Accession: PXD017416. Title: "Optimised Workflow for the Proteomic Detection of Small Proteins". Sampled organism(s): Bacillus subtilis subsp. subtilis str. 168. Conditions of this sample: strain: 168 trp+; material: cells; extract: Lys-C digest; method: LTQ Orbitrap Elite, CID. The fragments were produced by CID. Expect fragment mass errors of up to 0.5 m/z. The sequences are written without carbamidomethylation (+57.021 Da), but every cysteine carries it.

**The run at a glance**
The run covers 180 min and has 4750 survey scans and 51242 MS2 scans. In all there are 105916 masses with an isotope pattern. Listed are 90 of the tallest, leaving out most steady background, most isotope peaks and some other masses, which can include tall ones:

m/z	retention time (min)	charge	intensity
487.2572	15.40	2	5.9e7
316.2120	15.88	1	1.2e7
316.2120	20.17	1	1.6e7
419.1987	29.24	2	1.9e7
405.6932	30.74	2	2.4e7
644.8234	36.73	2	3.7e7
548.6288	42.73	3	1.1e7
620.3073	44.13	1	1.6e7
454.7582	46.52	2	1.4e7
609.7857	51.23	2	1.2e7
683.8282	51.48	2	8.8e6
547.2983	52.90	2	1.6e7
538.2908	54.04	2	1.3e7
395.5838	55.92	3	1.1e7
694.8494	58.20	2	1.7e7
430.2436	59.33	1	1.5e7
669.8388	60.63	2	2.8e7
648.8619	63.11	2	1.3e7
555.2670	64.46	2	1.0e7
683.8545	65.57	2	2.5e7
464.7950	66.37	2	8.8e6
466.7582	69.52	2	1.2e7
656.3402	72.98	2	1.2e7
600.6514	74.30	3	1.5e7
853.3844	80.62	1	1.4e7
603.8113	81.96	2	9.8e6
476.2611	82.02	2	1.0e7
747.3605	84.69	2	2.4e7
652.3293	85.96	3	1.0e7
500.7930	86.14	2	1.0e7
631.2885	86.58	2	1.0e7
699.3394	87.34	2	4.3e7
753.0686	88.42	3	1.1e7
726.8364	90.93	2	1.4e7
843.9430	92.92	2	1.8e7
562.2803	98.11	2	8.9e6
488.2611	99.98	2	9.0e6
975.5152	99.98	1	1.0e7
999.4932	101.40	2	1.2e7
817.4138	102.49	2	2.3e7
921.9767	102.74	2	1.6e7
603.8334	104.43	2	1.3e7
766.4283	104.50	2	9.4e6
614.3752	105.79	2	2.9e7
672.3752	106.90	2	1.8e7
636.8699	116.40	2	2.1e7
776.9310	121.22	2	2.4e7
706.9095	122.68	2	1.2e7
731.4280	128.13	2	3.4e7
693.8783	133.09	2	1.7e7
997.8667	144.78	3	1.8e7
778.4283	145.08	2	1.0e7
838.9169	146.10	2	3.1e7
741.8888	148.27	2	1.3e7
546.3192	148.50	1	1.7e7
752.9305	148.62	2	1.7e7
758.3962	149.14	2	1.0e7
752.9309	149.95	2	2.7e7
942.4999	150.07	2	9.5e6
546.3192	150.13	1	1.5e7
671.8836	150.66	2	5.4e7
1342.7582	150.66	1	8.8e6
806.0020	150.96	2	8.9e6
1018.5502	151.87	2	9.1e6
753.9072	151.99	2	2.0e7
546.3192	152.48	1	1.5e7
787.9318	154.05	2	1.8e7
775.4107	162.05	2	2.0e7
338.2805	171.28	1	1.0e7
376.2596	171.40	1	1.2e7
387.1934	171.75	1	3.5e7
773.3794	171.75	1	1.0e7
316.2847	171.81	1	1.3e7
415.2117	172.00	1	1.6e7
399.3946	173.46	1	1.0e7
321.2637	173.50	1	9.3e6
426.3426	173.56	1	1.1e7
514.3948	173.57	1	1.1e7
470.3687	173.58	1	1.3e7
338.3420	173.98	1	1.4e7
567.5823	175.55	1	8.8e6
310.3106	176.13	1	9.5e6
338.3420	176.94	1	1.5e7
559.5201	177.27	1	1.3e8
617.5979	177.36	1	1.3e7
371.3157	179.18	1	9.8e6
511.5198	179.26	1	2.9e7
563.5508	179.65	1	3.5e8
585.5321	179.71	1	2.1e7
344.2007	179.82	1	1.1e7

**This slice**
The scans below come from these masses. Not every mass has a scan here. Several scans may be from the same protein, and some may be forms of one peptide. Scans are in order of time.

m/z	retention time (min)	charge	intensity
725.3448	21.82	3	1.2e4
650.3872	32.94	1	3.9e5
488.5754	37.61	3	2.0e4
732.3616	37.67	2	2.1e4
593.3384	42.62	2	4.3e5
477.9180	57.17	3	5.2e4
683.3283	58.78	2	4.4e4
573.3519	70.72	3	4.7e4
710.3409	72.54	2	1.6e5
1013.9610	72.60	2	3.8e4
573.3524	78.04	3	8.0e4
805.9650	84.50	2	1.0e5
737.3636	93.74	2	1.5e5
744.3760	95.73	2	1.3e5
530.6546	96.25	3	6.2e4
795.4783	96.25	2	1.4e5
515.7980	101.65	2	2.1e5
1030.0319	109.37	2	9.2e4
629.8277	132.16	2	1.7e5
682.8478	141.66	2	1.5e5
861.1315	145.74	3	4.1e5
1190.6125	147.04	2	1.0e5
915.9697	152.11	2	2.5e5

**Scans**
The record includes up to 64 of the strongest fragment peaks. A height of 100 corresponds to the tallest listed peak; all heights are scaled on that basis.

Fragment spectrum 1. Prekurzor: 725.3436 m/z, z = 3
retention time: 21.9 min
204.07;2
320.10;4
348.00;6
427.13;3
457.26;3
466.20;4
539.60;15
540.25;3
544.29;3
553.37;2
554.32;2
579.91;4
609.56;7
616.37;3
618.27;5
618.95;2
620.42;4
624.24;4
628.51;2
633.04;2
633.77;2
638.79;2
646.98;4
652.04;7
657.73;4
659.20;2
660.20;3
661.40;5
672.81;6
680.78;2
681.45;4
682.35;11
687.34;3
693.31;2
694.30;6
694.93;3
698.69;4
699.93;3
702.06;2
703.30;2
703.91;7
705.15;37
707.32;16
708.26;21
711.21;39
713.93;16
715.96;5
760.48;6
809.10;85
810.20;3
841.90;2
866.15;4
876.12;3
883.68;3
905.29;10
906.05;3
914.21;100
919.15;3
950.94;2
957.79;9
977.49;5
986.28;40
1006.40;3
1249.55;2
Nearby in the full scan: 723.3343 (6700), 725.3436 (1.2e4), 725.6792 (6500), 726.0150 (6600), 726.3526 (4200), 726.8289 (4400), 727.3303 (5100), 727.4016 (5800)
Top hit: (+43.01)-CGSPLPGQSGHQHAAQTGAAAK - 40%
Peak identities: 204.07 b1 | 320.10 a3 | 348.00 b3 | 427.13 b4-H2O | 539.60 y17+++ | 540.25 b5-H2O | 624.24 y13++ | 760.48 y16++ | 809.10 y17++ | 905.29 y19-H2O++ or y19-NH3++ | 914.21 y19++ | 957.79 y20++ | 986.28 y21++ | 1249.55 b12

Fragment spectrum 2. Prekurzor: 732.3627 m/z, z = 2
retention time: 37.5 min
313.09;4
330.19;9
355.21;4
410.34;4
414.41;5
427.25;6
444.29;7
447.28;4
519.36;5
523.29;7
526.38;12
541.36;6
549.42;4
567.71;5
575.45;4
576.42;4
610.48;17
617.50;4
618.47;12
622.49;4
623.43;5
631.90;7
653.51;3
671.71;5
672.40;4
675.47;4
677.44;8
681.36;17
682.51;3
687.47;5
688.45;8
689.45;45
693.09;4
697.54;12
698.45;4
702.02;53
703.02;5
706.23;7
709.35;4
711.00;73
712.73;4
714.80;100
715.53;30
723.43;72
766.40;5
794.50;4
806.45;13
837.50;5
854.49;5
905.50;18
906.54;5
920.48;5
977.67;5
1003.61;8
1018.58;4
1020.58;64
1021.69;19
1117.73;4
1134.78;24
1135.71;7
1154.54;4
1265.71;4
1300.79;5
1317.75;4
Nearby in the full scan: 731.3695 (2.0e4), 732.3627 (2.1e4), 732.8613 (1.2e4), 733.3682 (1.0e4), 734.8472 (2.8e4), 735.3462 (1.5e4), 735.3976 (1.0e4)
Top hit: NSQNPELAEK(+43.01)YK - 85%
Peak identities: 313.09 b3-NH3 | 330.19 b3 | 427.25 b4-NH3 | 444.29 b4 | 523.29 b5-H2O | 541.36 b5 | 610.48 y4 | 631.90 y10++ | 675.47 y11++ | 681.36 y5 | 682.51 y5 iso1 | 723.43 precursor-H2O++ | 766.40 b7-NH3 | 794.50 y6 | 837.50 b8-NH3 | 854.49 b8 | 905.50 y7-H2O | 1003.61 y8-NH3 | 1020.58 y8 | 1021.69 y8 iso1 | 1134.78 y9 | 1135.71 y9 iso1 | 1154.54 b10 | 1317.75 b11

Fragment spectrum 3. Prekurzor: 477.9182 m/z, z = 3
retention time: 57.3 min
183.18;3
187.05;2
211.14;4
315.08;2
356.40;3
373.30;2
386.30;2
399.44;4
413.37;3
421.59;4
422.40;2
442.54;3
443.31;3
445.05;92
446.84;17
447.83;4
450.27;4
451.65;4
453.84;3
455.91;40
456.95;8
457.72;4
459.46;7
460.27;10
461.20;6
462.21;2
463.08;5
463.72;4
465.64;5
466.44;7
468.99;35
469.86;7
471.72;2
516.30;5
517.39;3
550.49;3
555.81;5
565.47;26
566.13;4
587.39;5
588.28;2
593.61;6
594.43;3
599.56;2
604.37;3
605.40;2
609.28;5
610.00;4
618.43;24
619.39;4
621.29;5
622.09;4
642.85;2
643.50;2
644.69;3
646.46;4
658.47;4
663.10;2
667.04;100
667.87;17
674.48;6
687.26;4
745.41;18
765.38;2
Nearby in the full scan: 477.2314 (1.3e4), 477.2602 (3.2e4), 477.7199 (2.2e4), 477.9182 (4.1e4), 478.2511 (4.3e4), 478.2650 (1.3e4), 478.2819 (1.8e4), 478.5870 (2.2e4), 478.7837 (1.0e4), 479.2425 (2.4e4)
Top hit: VPEETMVEELKK - 99%
Peak identities: 445.05 y11+++ | 618.43 y10++ | 646.46 y5 | 667.04 y11++ | 687.26 b6 | 745.41 y6

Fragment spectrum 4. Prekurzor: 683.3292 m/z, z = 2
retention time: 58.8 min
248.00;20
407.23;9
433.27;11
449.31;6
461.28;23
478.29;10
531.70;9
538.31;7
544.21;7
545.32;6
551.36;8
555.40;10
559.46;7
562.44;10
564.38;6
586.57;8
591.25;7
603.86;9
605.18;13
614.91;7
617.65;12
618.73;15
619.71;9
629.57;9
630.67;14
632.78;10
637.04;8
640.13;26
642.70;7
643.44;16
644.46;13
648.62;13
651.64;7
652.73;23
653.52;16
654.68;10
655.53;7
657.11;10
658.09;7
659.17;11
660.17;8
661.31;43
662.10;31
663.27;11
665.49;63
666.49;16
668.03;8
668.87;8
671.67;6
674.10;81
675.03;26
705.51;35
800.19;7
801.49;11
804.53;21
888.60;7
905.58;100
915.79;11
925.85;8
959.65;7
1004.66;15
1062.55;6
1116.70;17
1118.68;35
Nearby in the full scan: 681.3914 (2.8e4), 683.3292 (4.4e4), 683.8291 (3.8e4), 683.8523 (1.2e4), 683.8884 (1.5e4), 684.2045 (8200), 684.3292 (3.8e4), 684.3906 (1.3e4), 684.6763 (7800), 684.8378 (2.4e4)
Top hit: SCNVTVNLAMEK - 99%
Peak identities: 407.23 y3 | 433.27 a4 | 461.28 b4 | 478.29 y4 | 544.21 b5-H2O | 562.44 b5 | 640.13 y11++ | 643.44 b6-H2O | 661.31 b6 | 674.10 precursor-H2O++ | 705.51 y6 | 804.53 y7 | 905.58 y8 | 959.65 b9 | 1004.66 y9 | 1062.55 a10 | 1118.68 y10

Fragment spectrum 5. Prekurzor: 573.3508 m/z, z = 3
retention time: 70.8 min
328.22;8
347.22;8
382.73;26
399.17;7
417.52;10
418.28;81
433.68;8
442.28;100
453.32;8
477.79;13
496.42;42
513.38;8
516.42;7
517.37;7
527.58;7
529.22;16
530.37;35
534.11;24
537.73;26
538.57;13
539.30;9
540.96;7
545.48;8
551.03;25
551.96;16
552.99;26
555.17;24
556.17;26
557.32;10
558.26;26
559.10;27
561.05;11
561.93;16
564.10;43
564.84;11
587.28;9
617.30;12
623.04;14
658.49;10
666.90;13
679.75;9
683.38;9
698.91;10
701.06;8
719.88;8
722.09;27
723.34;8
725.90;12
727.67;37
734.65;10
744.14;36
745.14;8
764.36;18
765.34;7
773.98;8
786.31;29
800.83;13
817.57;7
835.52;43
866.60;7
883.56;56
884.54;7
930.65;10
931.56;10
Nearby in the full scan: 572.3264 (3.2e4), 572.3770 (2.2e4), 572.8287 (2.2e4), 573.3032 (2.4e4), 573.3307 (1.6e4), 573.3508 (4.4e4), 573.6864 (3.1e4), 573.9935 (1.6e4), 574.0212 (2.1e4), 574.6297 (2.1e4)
Top hit: LRPGVGLAAPQINIK(+43.01)K - 35%
Peak identities: 347.22 b7++ | 382.73 b8++ | 418.28 b9++ | 442.28 y7++ | 477.79 y8++ | 513.38 y9++ | 545.48 y4 | 587.28 b12++ | 658.49 y5 | 701.06 b14++ | 764.36 b8 | 765.34 b8 iso1 | 786.31 y6 or b15++ | 835.52 b9 | 883.56 y7 | 884.54 y7 iso1

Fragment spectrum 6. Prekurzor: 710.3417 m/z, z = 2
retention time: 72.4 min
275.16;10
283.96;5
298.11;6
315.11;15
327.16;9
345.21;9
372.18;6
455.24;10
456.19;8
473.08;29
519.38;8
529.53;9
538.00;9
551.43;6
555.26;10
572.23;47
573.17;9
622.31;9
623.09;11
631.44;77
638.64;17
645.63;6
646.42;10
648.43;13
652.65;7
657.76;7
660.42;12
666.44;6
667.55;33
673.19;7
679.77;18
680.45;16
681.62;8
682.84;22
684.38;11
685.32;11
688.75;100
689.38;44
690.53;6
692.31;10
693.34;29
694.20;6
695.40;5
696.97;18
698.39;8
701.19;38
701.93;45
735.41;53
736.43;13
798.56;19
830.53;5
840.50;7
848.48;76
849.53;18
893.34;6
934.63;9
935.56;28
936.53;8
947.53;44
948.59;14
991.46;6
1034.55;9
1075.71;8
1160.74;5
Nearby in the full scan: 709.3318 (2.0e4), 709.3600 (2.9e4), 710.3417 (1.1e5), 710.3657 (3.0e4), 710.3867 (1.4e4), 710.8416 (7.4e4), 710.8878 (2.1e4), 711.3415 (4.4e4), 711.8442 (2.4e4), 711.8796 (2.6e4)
Top hit: (+43.01)-DWQVISEEDKK - 60%
Peak identities: 275.16 y2 | 327.16 b2-H2O | 345.21 b2 | 372.18 y3-H2O | 455.24 b3-H2O | 473.08 b3 | 519.38 y4 | 555.26 b4-NH3 | 572.23 b4 | 573.17 b4 iso1 | 631.44 y10++ | 648.43 y5 | 685.32 b5 | 701.19 precursor-H2O++ | 735.41 y6 | 736.43 y6 iso1 | 830.53 y7-H2O | 848.48 y7 | 849.53 y7 iso1 | 947.53 y8 | 948.59 y8 iso1 | 1075.71 y9

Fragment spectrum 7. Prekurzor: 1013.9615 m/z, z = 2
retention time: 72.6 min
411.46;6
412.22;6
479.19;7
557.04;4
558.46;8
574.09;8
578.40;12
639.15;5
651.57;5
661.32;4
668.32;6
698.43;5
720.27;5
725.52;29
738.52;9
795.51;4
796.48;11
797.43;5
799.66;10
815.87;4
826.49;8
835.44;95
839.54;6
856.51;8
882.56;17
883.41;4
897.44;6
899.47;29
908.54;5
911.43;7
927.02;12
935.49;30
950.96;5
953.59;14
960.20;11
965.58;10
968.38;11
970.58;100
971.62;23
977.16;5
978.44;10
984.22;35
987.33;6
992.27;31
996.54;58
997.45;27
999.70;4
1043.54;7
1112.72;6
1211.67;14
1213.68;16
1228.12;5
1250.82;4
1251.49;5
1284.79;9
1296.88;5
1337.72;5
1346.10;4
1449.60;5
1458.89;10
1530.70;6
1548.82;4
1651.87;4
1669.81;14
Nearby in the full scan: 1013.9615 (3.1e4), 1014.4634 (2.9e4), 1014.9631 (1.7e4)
Top hit: (+43.01)-NAEPNSSATQCVFVTSSGK - 85%
Peak identities: 479.19 y5 | 557.04 y10++ | 578.40 y6 | 639.15 b6-NH3 | 725.52 y7 | 796.48 b8-H2O | 835.44 y16++ | 897.44 b9-H2O | 935.49 y18++ | 984.22 y9 | 1043.54 b10 | 1112.72 y10 | 1213.68 y11 | 1284.79 y12 | 1449.60 b13 | 1458.89 y14 | 1530.70 b14-H2O | 1548.82 b14 | 1651.87 y16-H2O | 1669.81 y16

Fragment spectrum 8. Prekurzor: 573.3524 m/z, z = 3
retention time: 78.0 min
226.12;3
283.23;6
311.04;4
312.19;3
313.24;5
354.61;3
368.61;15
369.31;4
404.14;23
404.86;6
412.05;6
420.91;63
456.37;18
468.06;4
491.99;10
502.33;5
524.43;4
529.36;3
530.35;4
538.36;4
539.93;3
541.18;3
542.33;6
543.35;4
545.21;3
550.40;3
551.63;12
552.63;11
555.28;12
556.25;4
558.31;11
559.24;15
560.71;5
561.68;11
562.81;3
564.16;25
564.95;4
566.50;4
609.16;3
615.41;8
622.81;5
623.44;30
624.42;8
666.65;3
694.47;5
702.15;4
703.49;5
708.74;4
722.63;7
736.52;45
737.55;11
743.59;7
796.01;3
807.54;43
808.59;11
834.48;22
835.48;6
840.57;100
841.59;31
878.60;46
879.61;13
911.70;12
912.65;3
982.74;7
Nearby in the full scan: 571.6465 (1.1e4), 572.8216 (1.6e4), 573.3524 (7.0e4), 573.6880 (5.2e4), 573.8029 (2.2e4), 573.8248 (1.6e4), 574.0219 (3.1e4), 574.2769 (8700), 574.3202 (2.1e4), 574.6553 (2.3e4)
Top hit: (+43.01)-LRPGVGLAAPQINIKK - 85%
Peak identities: 313.24 b2 | 404.14 b8++ | 420.91 y7++ | 456.37 y8++ | 491.99 y9++ | 502.33 y4 | 566.50 b5 | 615.41 y5 | 623.44 b6 | 624.42 b6 iso1 | 703.49 y14++ | 722.63 b14++ | 736.52 b7 | 737.55 b7 iso1 | 743.59 y6 | 807.54 b8 | 808.59 b8 iso1 | 840.57 y7 | 841.59 y7 iso1 | 878.60 b9 | 879.61 b9 iso1 | 911.70 y8 | 912.65 y8 iso1 | 982.74 y9

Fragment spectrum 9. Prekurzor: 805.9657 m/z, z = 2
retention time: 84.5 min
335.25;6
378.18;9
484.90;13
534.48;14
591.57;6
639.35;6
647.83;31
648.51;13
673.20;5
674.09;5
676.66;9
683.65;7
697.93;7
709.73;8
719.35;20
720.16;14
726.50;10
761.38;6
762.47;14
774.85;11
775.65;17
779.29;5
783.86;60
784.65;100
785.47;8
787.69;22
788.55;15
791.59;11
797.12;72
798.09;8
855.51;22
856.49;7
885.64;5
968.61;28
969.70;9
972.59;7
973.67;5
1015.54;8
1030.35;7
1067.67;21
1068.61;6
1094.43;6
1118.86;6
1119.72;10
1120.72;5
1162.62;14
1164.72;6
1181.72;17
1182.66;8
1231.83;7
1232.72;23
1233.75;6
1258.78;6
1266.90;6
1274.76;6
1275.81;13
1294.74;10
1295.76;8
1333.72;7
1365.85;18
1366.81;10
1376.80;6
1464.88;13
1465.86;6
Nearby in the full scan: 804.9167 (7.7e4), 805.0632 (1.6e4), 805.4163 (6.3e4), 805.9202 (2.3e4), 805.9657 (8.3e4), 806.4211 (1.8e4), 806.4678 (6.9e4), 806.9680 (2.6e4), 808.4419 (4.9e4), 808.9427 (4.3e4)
Top hit: unidentified

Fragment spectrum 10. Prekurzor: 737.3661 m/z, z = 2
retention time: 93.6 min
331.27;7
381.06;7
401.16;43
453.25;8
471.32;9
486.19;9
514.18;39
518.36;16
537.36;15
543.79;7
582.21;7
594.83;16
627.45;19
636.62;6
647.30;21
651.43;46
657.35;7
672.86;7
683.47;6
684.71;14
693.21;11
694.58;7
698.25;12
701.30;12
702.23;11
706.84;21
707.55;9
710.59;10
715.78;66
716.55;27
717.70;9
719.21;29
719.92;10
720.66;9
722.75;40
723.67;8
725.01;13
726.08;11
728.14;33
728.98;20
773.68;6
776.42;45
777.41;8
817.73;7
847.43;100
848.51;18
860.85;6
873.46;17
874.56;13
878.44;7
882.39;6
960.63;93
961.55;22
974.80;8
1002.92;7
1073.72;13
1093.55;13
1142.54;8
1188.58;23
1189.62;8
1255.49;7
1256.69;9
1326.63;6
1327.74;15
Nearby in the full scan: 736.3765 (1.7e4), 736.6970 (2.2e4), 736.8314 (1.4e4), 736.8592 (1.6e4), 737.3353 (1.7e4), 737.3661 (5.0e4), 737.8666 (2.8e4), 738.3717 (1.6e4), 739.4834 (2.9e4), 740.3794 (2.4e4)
Top hit: (+43.01)-EIDILAEEHYAK - 90%
Peak identities: 401.16 b3 | 486.19 a4 | 514.18 b4 | 518.36 y4 | 537.36 y9++ | 594.83 y10++ | 627.45 b5 | 647.30 y5 | 651.43 y11++ | 698.25 b6 | 728.14 precursor-H2O++ | 776.42 y6 | 777.41 y6 iso1 | 847.43 y7 | 848.51 y7 iso1 | 960.63 y8 | 961.55 y8 iso1 | 1073.72 y9 | 1093.55 b9 | 1188.58 y10 | 1189.62 y10 iso1 | 1256.69 b10 | 1327.74 b11

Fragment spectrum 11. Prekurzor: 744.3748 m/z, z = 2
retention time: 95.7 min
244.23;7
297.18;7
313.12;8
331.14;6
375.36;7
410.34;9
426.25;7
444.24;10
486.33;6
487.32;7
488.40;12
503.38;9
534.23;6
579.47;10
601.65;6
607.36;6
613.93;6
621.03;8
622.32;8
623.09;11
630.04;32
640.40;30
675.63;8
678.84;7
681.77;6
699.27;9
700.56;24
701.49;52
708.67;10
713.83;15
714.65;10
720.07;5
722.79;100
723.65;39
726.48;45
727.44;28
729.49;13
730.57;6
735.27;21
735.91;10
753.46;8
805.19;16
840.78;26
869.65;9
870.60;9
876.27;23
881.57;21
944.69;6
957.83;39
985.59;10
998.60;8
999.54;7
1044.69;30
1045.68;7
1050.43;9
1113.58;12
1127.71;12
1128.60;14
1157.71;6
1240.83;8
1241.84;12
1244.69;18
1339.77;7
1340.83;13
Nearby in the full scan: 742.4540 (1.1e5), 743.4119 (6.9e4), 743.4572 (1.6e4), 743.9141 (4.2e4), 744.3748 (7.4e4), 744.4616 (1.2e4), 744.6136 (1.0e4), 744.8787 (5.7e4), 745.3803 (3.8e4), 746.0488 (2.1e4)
Top hit: (+43.01)-WTIYQLHQMPK - 90%
Peak identities: 244.23 y2 | 313.12 b2-H2O | 331.14 b2 | 375.36 y3 | 426.25 b3-H2O | 444.24 b3 | 486.33 y4-NH3 | 503.38 y4 | 579.47 y9++ or a4 | 607.36 b4 | 621.03 y10-H2O++ | 623.09 b9++ | 630.04 y10++ | 640.40 y5 | 753.46 y6 | 881.57 y7 | 985.59 b7 | 1044.69 y8 | 1045.68 y8 iso1 | 1113.58 b8 | 1157.71 y9 | 1240.83 y10-H2O | 1244.69 b9

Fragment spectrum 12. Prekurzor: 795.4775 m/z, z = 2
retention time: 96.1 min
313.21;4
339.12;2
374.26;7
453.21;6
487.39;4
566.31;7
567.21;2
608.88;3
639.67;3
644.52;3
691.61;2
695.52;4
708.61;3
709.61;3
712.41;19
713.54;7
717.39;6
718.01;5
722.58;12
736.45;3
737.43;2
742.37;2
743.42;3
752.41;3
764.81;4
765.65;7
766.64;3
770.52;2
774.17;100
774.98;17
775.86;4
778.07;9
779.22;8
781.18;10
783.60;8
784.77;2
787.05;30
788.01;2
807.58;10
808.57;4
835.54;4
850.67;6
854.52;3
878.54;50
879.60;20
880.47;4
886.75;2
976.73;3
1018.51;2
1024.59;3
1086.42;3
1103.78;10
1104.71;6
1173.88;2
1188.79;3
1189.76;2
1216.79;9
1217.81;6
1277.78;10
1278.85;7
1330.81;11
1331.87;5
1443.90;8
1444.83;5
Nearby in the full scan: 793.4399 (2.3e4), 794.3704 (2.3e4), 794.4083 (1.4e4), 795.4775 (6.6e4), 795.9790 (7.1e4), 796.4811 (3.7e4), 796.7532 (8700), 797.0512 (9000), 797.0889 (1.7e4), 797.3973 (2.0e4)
Against scan 8, this peptide measures about 128.09 Da lighter. Shared peaks include that scan's b2, b5, b7, b8, b9 and b14++. Moved by the same mass: scan 8's y4 to 374.26 (y3 here), y5 to 487.39 (y4 here), y7 to 712.41 (y6 here), y8 to 783.60 (y7 here), y9 to 854.52 (y8 here).
Top hit: (+43.01)-LRPGVGLAAPQINIK - 85%
Peak identities: 313.21 b2 | 374.26 y3 | 487.39 y4 | 566.31 b5 | 567.21 b5 iso1 | 695.52 y6-NH3 | 712.41 y6 | 713.54 y6 iso1 | 722.58 b14++ | 736.45 b7 | 783.60 y7 | 784.77 y7 iso1 | 807.58 b8 | 808.57 b8 iso1 | 854.52 y8 | 878.54 b9 | 879.60 b9 iso1 | 1024.59 y10 | 1103.78 b11 | 1104.71 b11 iso1 | 1188.79 a12 | 1216.79 b12 | 1217.81 b12 iso1 | 1277.78 y13 | 1278.85 y13 iso1 | 1330.81 b13 | 1331.87 b13 iso1 | 1443.90 b14 | 1444.83 b14 iso1

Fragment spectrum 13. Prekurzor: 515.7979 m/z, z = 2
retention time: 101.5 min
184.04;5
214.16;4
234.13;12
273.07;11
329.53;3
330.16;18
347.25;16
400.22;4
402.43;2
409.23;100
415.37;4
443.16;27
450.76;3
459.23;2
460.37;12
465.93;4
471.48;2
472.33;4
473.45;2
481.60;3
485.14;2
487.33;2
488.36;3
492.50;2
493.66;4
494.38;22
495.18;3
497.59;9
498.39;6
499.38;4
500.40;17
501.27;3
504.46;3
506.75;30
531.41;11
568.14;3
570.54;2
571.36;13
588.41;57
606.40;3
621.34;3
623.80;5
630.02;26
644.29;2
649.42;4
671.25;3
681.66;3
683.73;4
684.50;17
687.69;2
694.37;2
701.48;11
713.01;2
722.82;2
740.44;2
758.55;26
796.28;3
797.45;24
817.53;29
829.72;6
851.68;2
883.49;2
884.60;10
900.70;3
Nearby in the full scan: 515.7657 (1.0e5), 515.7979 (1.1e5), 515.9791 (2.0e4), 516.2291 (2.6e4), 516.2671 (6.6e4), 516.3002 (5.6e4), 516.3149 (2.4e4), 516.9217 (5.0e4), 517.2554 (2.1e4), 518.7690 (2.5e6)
Top hit: (+43.01)-SAAGLGAILSK - 90%
Peak identities: 184.04 b2-H2O | 234.13 y2 | 273.07 b3 | 330.16 b4 | 347.25 y3 | 443.16 b5 | 460.37 y4 | 472.33 a6 | 500.40 b6 | 501.27 b6 iso1 | 506.75 precursor-H2O++ | 531.41 y5 | 571.36 b7 | 588.41 y6 | 684.50 b8 or y7-NH3 | 701.48 y7 | 758.55 y8 | 797.45 b9 | 884.60 b10 | 900.70 y10

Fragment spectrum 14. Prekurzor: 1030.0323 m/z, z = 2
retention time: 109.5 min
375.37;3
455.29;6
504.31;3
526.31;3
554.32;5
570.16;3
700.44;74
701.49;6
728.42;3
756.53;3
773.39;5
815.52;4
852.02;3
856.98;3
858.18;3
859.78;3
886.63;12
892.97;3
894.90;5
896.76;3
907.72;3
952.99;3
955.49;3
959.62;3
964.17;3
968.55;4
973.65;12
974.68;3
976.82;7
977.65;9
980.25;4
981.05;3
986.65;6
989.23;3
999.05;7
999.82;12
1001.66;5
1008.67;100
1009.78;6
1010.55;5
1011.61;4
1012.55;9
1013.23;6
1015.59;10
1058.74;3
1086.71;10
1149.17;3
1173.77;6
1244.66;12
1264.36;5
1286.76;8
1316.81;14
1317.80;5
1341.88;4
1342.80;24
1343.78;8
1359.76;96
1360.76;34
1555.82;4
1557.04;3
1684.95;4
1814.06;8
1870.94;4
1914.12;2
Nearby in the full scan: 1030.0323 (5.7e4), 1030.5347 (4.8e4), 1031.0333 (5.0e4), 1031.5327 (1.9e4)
Top hit: (+43.01)-GIGNTMRISLSADPVEEVK - 85%
Peak identities: 375.37 y3 | 504.31 y4 | 700.44 y6 | 701.49 y6 iso1 | 756.53 b7-NH3 | 773.39 b7 | 815.52 y7 | 886.63 y8 or b8 | 973.65 y9 or b9 | 980.25 y18++ | 1058.74 a10 | 1086.71 y10 or b10 | 1244.66 b12 | 1286.76 y12 | 1341.88 b13-H2O | 1342.80 b13-NH3 | 1343.78 b13-NH3 iso1 | 1359.76 b13 | 1360.76 b13 iso1 | 1684.95 b16 | 1814.06 b17

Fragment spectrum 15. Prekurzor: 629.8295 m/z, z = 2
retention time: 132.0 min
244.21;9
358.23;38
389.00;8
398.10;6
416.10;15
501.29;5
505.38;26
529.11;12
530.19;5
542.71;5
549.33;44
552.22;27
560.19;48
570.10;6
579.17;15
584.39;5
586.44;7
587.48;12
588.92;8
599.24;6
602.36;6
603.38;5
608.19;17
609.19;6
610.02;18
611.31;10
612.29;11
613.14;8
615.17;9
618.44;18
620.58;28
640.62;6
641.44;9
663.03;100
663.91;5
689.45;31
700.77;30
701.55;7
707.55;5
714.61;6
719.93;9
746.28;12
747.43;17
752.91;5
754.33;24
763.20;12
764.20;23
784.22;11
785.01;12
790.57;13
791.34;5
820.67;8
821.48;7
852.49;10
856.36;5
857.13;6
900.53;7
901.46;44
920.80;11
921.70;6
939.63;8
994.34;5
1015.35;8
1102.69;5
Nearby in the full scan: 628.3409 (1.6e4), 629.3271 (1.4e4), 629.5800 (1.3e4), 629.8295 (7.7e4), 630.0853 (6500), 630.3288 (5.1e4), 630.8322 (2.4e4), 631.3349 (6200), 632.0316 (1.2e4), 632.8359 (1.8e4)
Top hit: (+43.01)-LYSYALFNPK - 85%
Peak identities: 244.21 y2 | 358.23 y3 | 505.38 y4 | 552.22 b4-H2O | 618.44 y5 | 641.44 b5 | 689.45 y6 | 754.33 b6 | 852.49 y7 | 901.46 b7 | 939.63 y8 | 1102.69 y9

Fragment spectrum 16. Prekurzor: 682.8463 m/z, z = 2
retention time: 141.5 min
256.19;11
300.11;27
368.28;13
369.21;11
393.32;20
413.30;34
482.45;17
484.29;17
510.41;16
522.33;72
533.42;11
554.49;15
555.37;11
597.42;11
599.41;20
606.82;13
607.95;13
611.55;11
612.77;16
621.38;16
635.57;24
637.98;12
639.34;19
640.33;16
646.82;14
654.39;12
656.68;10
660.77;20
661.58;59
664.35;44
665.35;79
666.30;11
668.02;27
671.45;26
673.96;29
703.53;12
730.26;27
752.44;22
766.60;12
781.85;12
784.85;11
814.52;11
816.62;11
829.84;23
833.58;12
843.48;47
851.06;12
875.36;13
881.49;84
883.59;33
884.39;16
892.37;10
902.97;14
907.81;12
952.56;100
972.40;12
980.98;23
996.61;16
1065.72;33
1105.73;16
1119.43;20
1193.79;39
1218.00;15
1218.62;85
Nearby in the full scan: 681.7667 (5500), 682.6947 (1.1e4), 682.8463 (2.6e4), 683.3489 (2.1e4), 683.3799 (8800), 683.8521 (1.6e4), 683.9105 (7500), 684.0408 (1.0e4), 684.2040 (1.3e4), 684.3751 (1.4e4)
Top hit: (+43.01)-QQLADMIEFVK - 90%
Peak identities: 300.11 b2 | 393.32 y3 | 413.30 b3 | 484.29 b4 | 522.33 y4 | 533.42 y9++ | 597.42 y10++ | 599.41 b5 | 635.57 y5 | 673.96 precursor-H2O++ | 730.26 b6 | 766.60 y6 | 843.48 b7 | 881.49 y7 | 952.56 y8 | 972.40 b8 | 1065.72 y9 | 1193.79 y10 | 1218.62 b10

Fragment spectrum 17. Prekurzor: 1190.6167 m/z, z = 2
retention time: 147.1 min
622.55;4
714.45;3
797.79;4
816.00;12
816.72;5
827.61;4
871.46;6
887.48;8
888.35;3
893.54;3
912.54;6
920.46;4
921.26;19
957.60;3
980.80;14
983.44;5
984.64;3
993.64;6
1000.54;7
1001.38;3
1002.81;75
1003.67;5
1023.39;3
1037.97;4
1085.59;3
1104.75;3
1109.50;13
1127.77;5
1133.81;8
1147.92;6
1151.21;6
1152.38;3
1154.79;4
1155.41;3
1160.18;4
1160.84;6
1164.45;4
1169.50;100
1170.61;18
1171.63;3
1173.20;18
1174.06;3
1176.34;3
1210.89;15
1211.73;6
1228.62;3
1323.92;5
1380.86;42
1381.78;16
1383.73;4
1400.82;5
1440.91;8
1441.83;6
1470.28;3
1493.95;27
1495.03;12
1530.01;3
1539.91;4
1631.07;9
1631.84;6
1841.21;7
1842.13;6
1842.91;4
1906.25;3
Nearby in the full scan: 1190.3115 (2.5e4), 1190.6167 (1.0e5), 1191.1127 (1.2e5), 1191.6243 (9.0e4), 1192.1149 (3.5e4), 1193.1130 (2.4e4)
Top hit: (+43.01)-AFDYPLHLGITESGTLFAGTVK - 80%
Peak identities: 622.55 y6 | 816.00 y16++ | 887.48 b7 | 888.35 b7 iso1 | 893.54 y9 | 921.26 y18++ | 980.80 y10 | 1000.54 b8 | 1001.38 b8 iso1 | 1002.81 y19++ | 1109.50 y11 | 1133.81 y21++ | 1210.89 y12 | 1211.73 y12 iso1 | 1323.92 y13 | 1380.86 y14 | 1381.78 y14 iso1 | 1400.82 b12 | 1493.95 y15 | 1495.03 y15 iso1 | 1631.07 y16 | 1841.21 y18 | 1842.13 y18 iso1 | 1906.25 b17

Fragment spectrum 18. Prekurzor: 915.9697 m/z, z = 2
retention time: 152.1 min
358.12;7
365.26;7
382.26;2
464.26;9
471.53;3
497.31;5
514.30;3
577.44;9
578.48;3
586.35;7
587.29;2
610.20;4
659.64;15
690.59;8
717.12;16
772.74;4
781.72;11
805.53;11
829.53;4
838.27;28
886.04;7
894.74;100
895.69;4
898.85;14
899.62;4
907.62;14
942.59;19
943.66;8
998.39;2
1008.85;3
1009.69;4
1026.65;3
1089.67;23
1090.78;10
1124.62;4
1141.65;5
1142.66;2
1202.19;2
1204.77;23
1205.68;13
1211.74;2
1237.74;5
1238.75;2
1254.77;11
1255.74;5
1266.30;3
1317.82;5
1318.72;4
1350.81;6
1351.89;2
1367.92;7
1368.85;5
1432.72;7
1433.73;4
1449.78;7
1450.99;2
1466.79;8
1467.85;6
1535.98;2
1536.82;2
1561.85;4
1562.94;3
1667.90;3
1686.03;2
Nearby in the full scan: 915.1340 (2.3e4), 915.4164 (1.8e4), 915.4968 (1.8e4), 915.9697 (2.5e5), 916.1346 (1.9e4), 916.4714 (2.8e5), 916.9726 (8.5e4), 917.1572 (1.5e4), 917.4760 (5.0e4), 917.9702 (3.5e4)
Top hit: (+43.01)-ILEDLDFHDIIVSMK - 80%
Peak identities: 365.26 y3 | 464.26 y4 | 514.30 b4 | 577.44 y5 | 578.48 y5 iso1 | 659.64 y11++ | 690.59 y6 | 717.12 y12++ | 781.72 y13++ | 805.53 y7 | 838.27 y14++ | 942.59 y8 | 943.66 y8 iso1 | 1026.65 b8 | 1089.67 y9 | 1090.78 y9 iso1 | 1141.65 b9 | 1142.66 b9 iso1 | 1204.77 y10 | 1205.68 y10 iso1 | 1254.77 b10 | 1255.74 b10 iso1 | 1317.82 y11 | 1318.72 y11 iso1 | 1367.92 b11 | 1368.85 b11 iso1 | 1432.72 y12 | 1433.73 y12 iso1 | 1466.79 b12 | 1467.85 b12 iso1 | 1535.98 b13-H2O | 1561.85 y13 | 1562.94 y13 iso1

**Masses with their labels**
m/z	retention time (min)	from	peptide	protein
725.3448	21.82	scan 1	(+43.01)-CGSPLPGQSGHQHAAQTGAAAK (only a guess)	yvbI, if the peptide is right
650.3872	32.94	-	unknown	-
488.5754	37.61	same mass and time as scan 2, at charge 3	NSQNPELAEK(+43.01)YK	defB
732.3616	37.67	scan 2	NSQNPELAEK(+43.01)YK	defB
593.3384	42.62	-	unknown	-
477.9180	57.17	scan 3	VPEETMVEELKK	ispG
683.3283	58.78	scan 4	SCNVTVNLAMEK	queC
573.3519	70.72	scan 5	LRPGVGLAAPQINIK(+43.01)K (only a guess)	defB, if the peptide is right
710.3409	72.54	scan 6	(+43.01)-DWQVISEEDKK (uncertain)	ylbN, if the peptide is right
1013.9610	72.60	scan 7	(+43.01)-NAEPNSSATQCVFVTSSGK	ylaL
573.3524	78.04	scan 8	(+43.01)-LRPGVGLAAPQINIKK	defB
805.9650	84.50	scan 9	unknown	-
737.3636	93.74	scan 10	(+43.01)-EIDILAEEHYAK	ispG
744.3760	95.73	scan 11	(+43.01)-WTIYQLHQMPK	ylbN
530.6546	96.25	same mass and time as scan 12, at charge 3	(+43.01)-LRPGVGLAAPQINIK	defB
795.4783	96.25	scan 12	(+43.01)-LRPGVGLAAPQINIK	defB
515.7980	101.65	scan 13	(+43.01)-SAAGLGAILSK	ispG
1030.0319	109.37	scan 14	(+43.01)-GIGNTMRISLSADPVEEVK	ispG
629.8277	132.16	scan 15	(+43.01)-LYSYALFNPK	defB
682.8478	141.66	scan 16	(+43.01)-QQLADMIEFVK	defB
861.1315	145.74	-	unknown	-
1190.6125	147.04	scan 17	(+43.01)-AFDYPLHLGITESGTLFAGTVK (uncertain)	ispG, if the peptide is right
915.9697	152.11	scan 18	(+43.01)-ILEDLDFHDIIVSMK (uncertain)	ispG, if the peptide is right

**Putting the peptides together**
- Scans 2, 8, 12, 15 and 16: 5 peptides of Peptide deformylase 2 (defB, Q45495). These scans cover residues 32-70 and 84-93 of its 184 residues. Scan 5 may belong here too.
- Scans 3, 10, 13 and 14: 4 peptides of 4-hydroxy-3-methylbut-2-en-1-yl diphosphate synthase (flavodoxin) (ispG, P54482). These scans cover residues 220-249 and 339-362 of its 377 residues. Scans 17 and 18 may belong here too.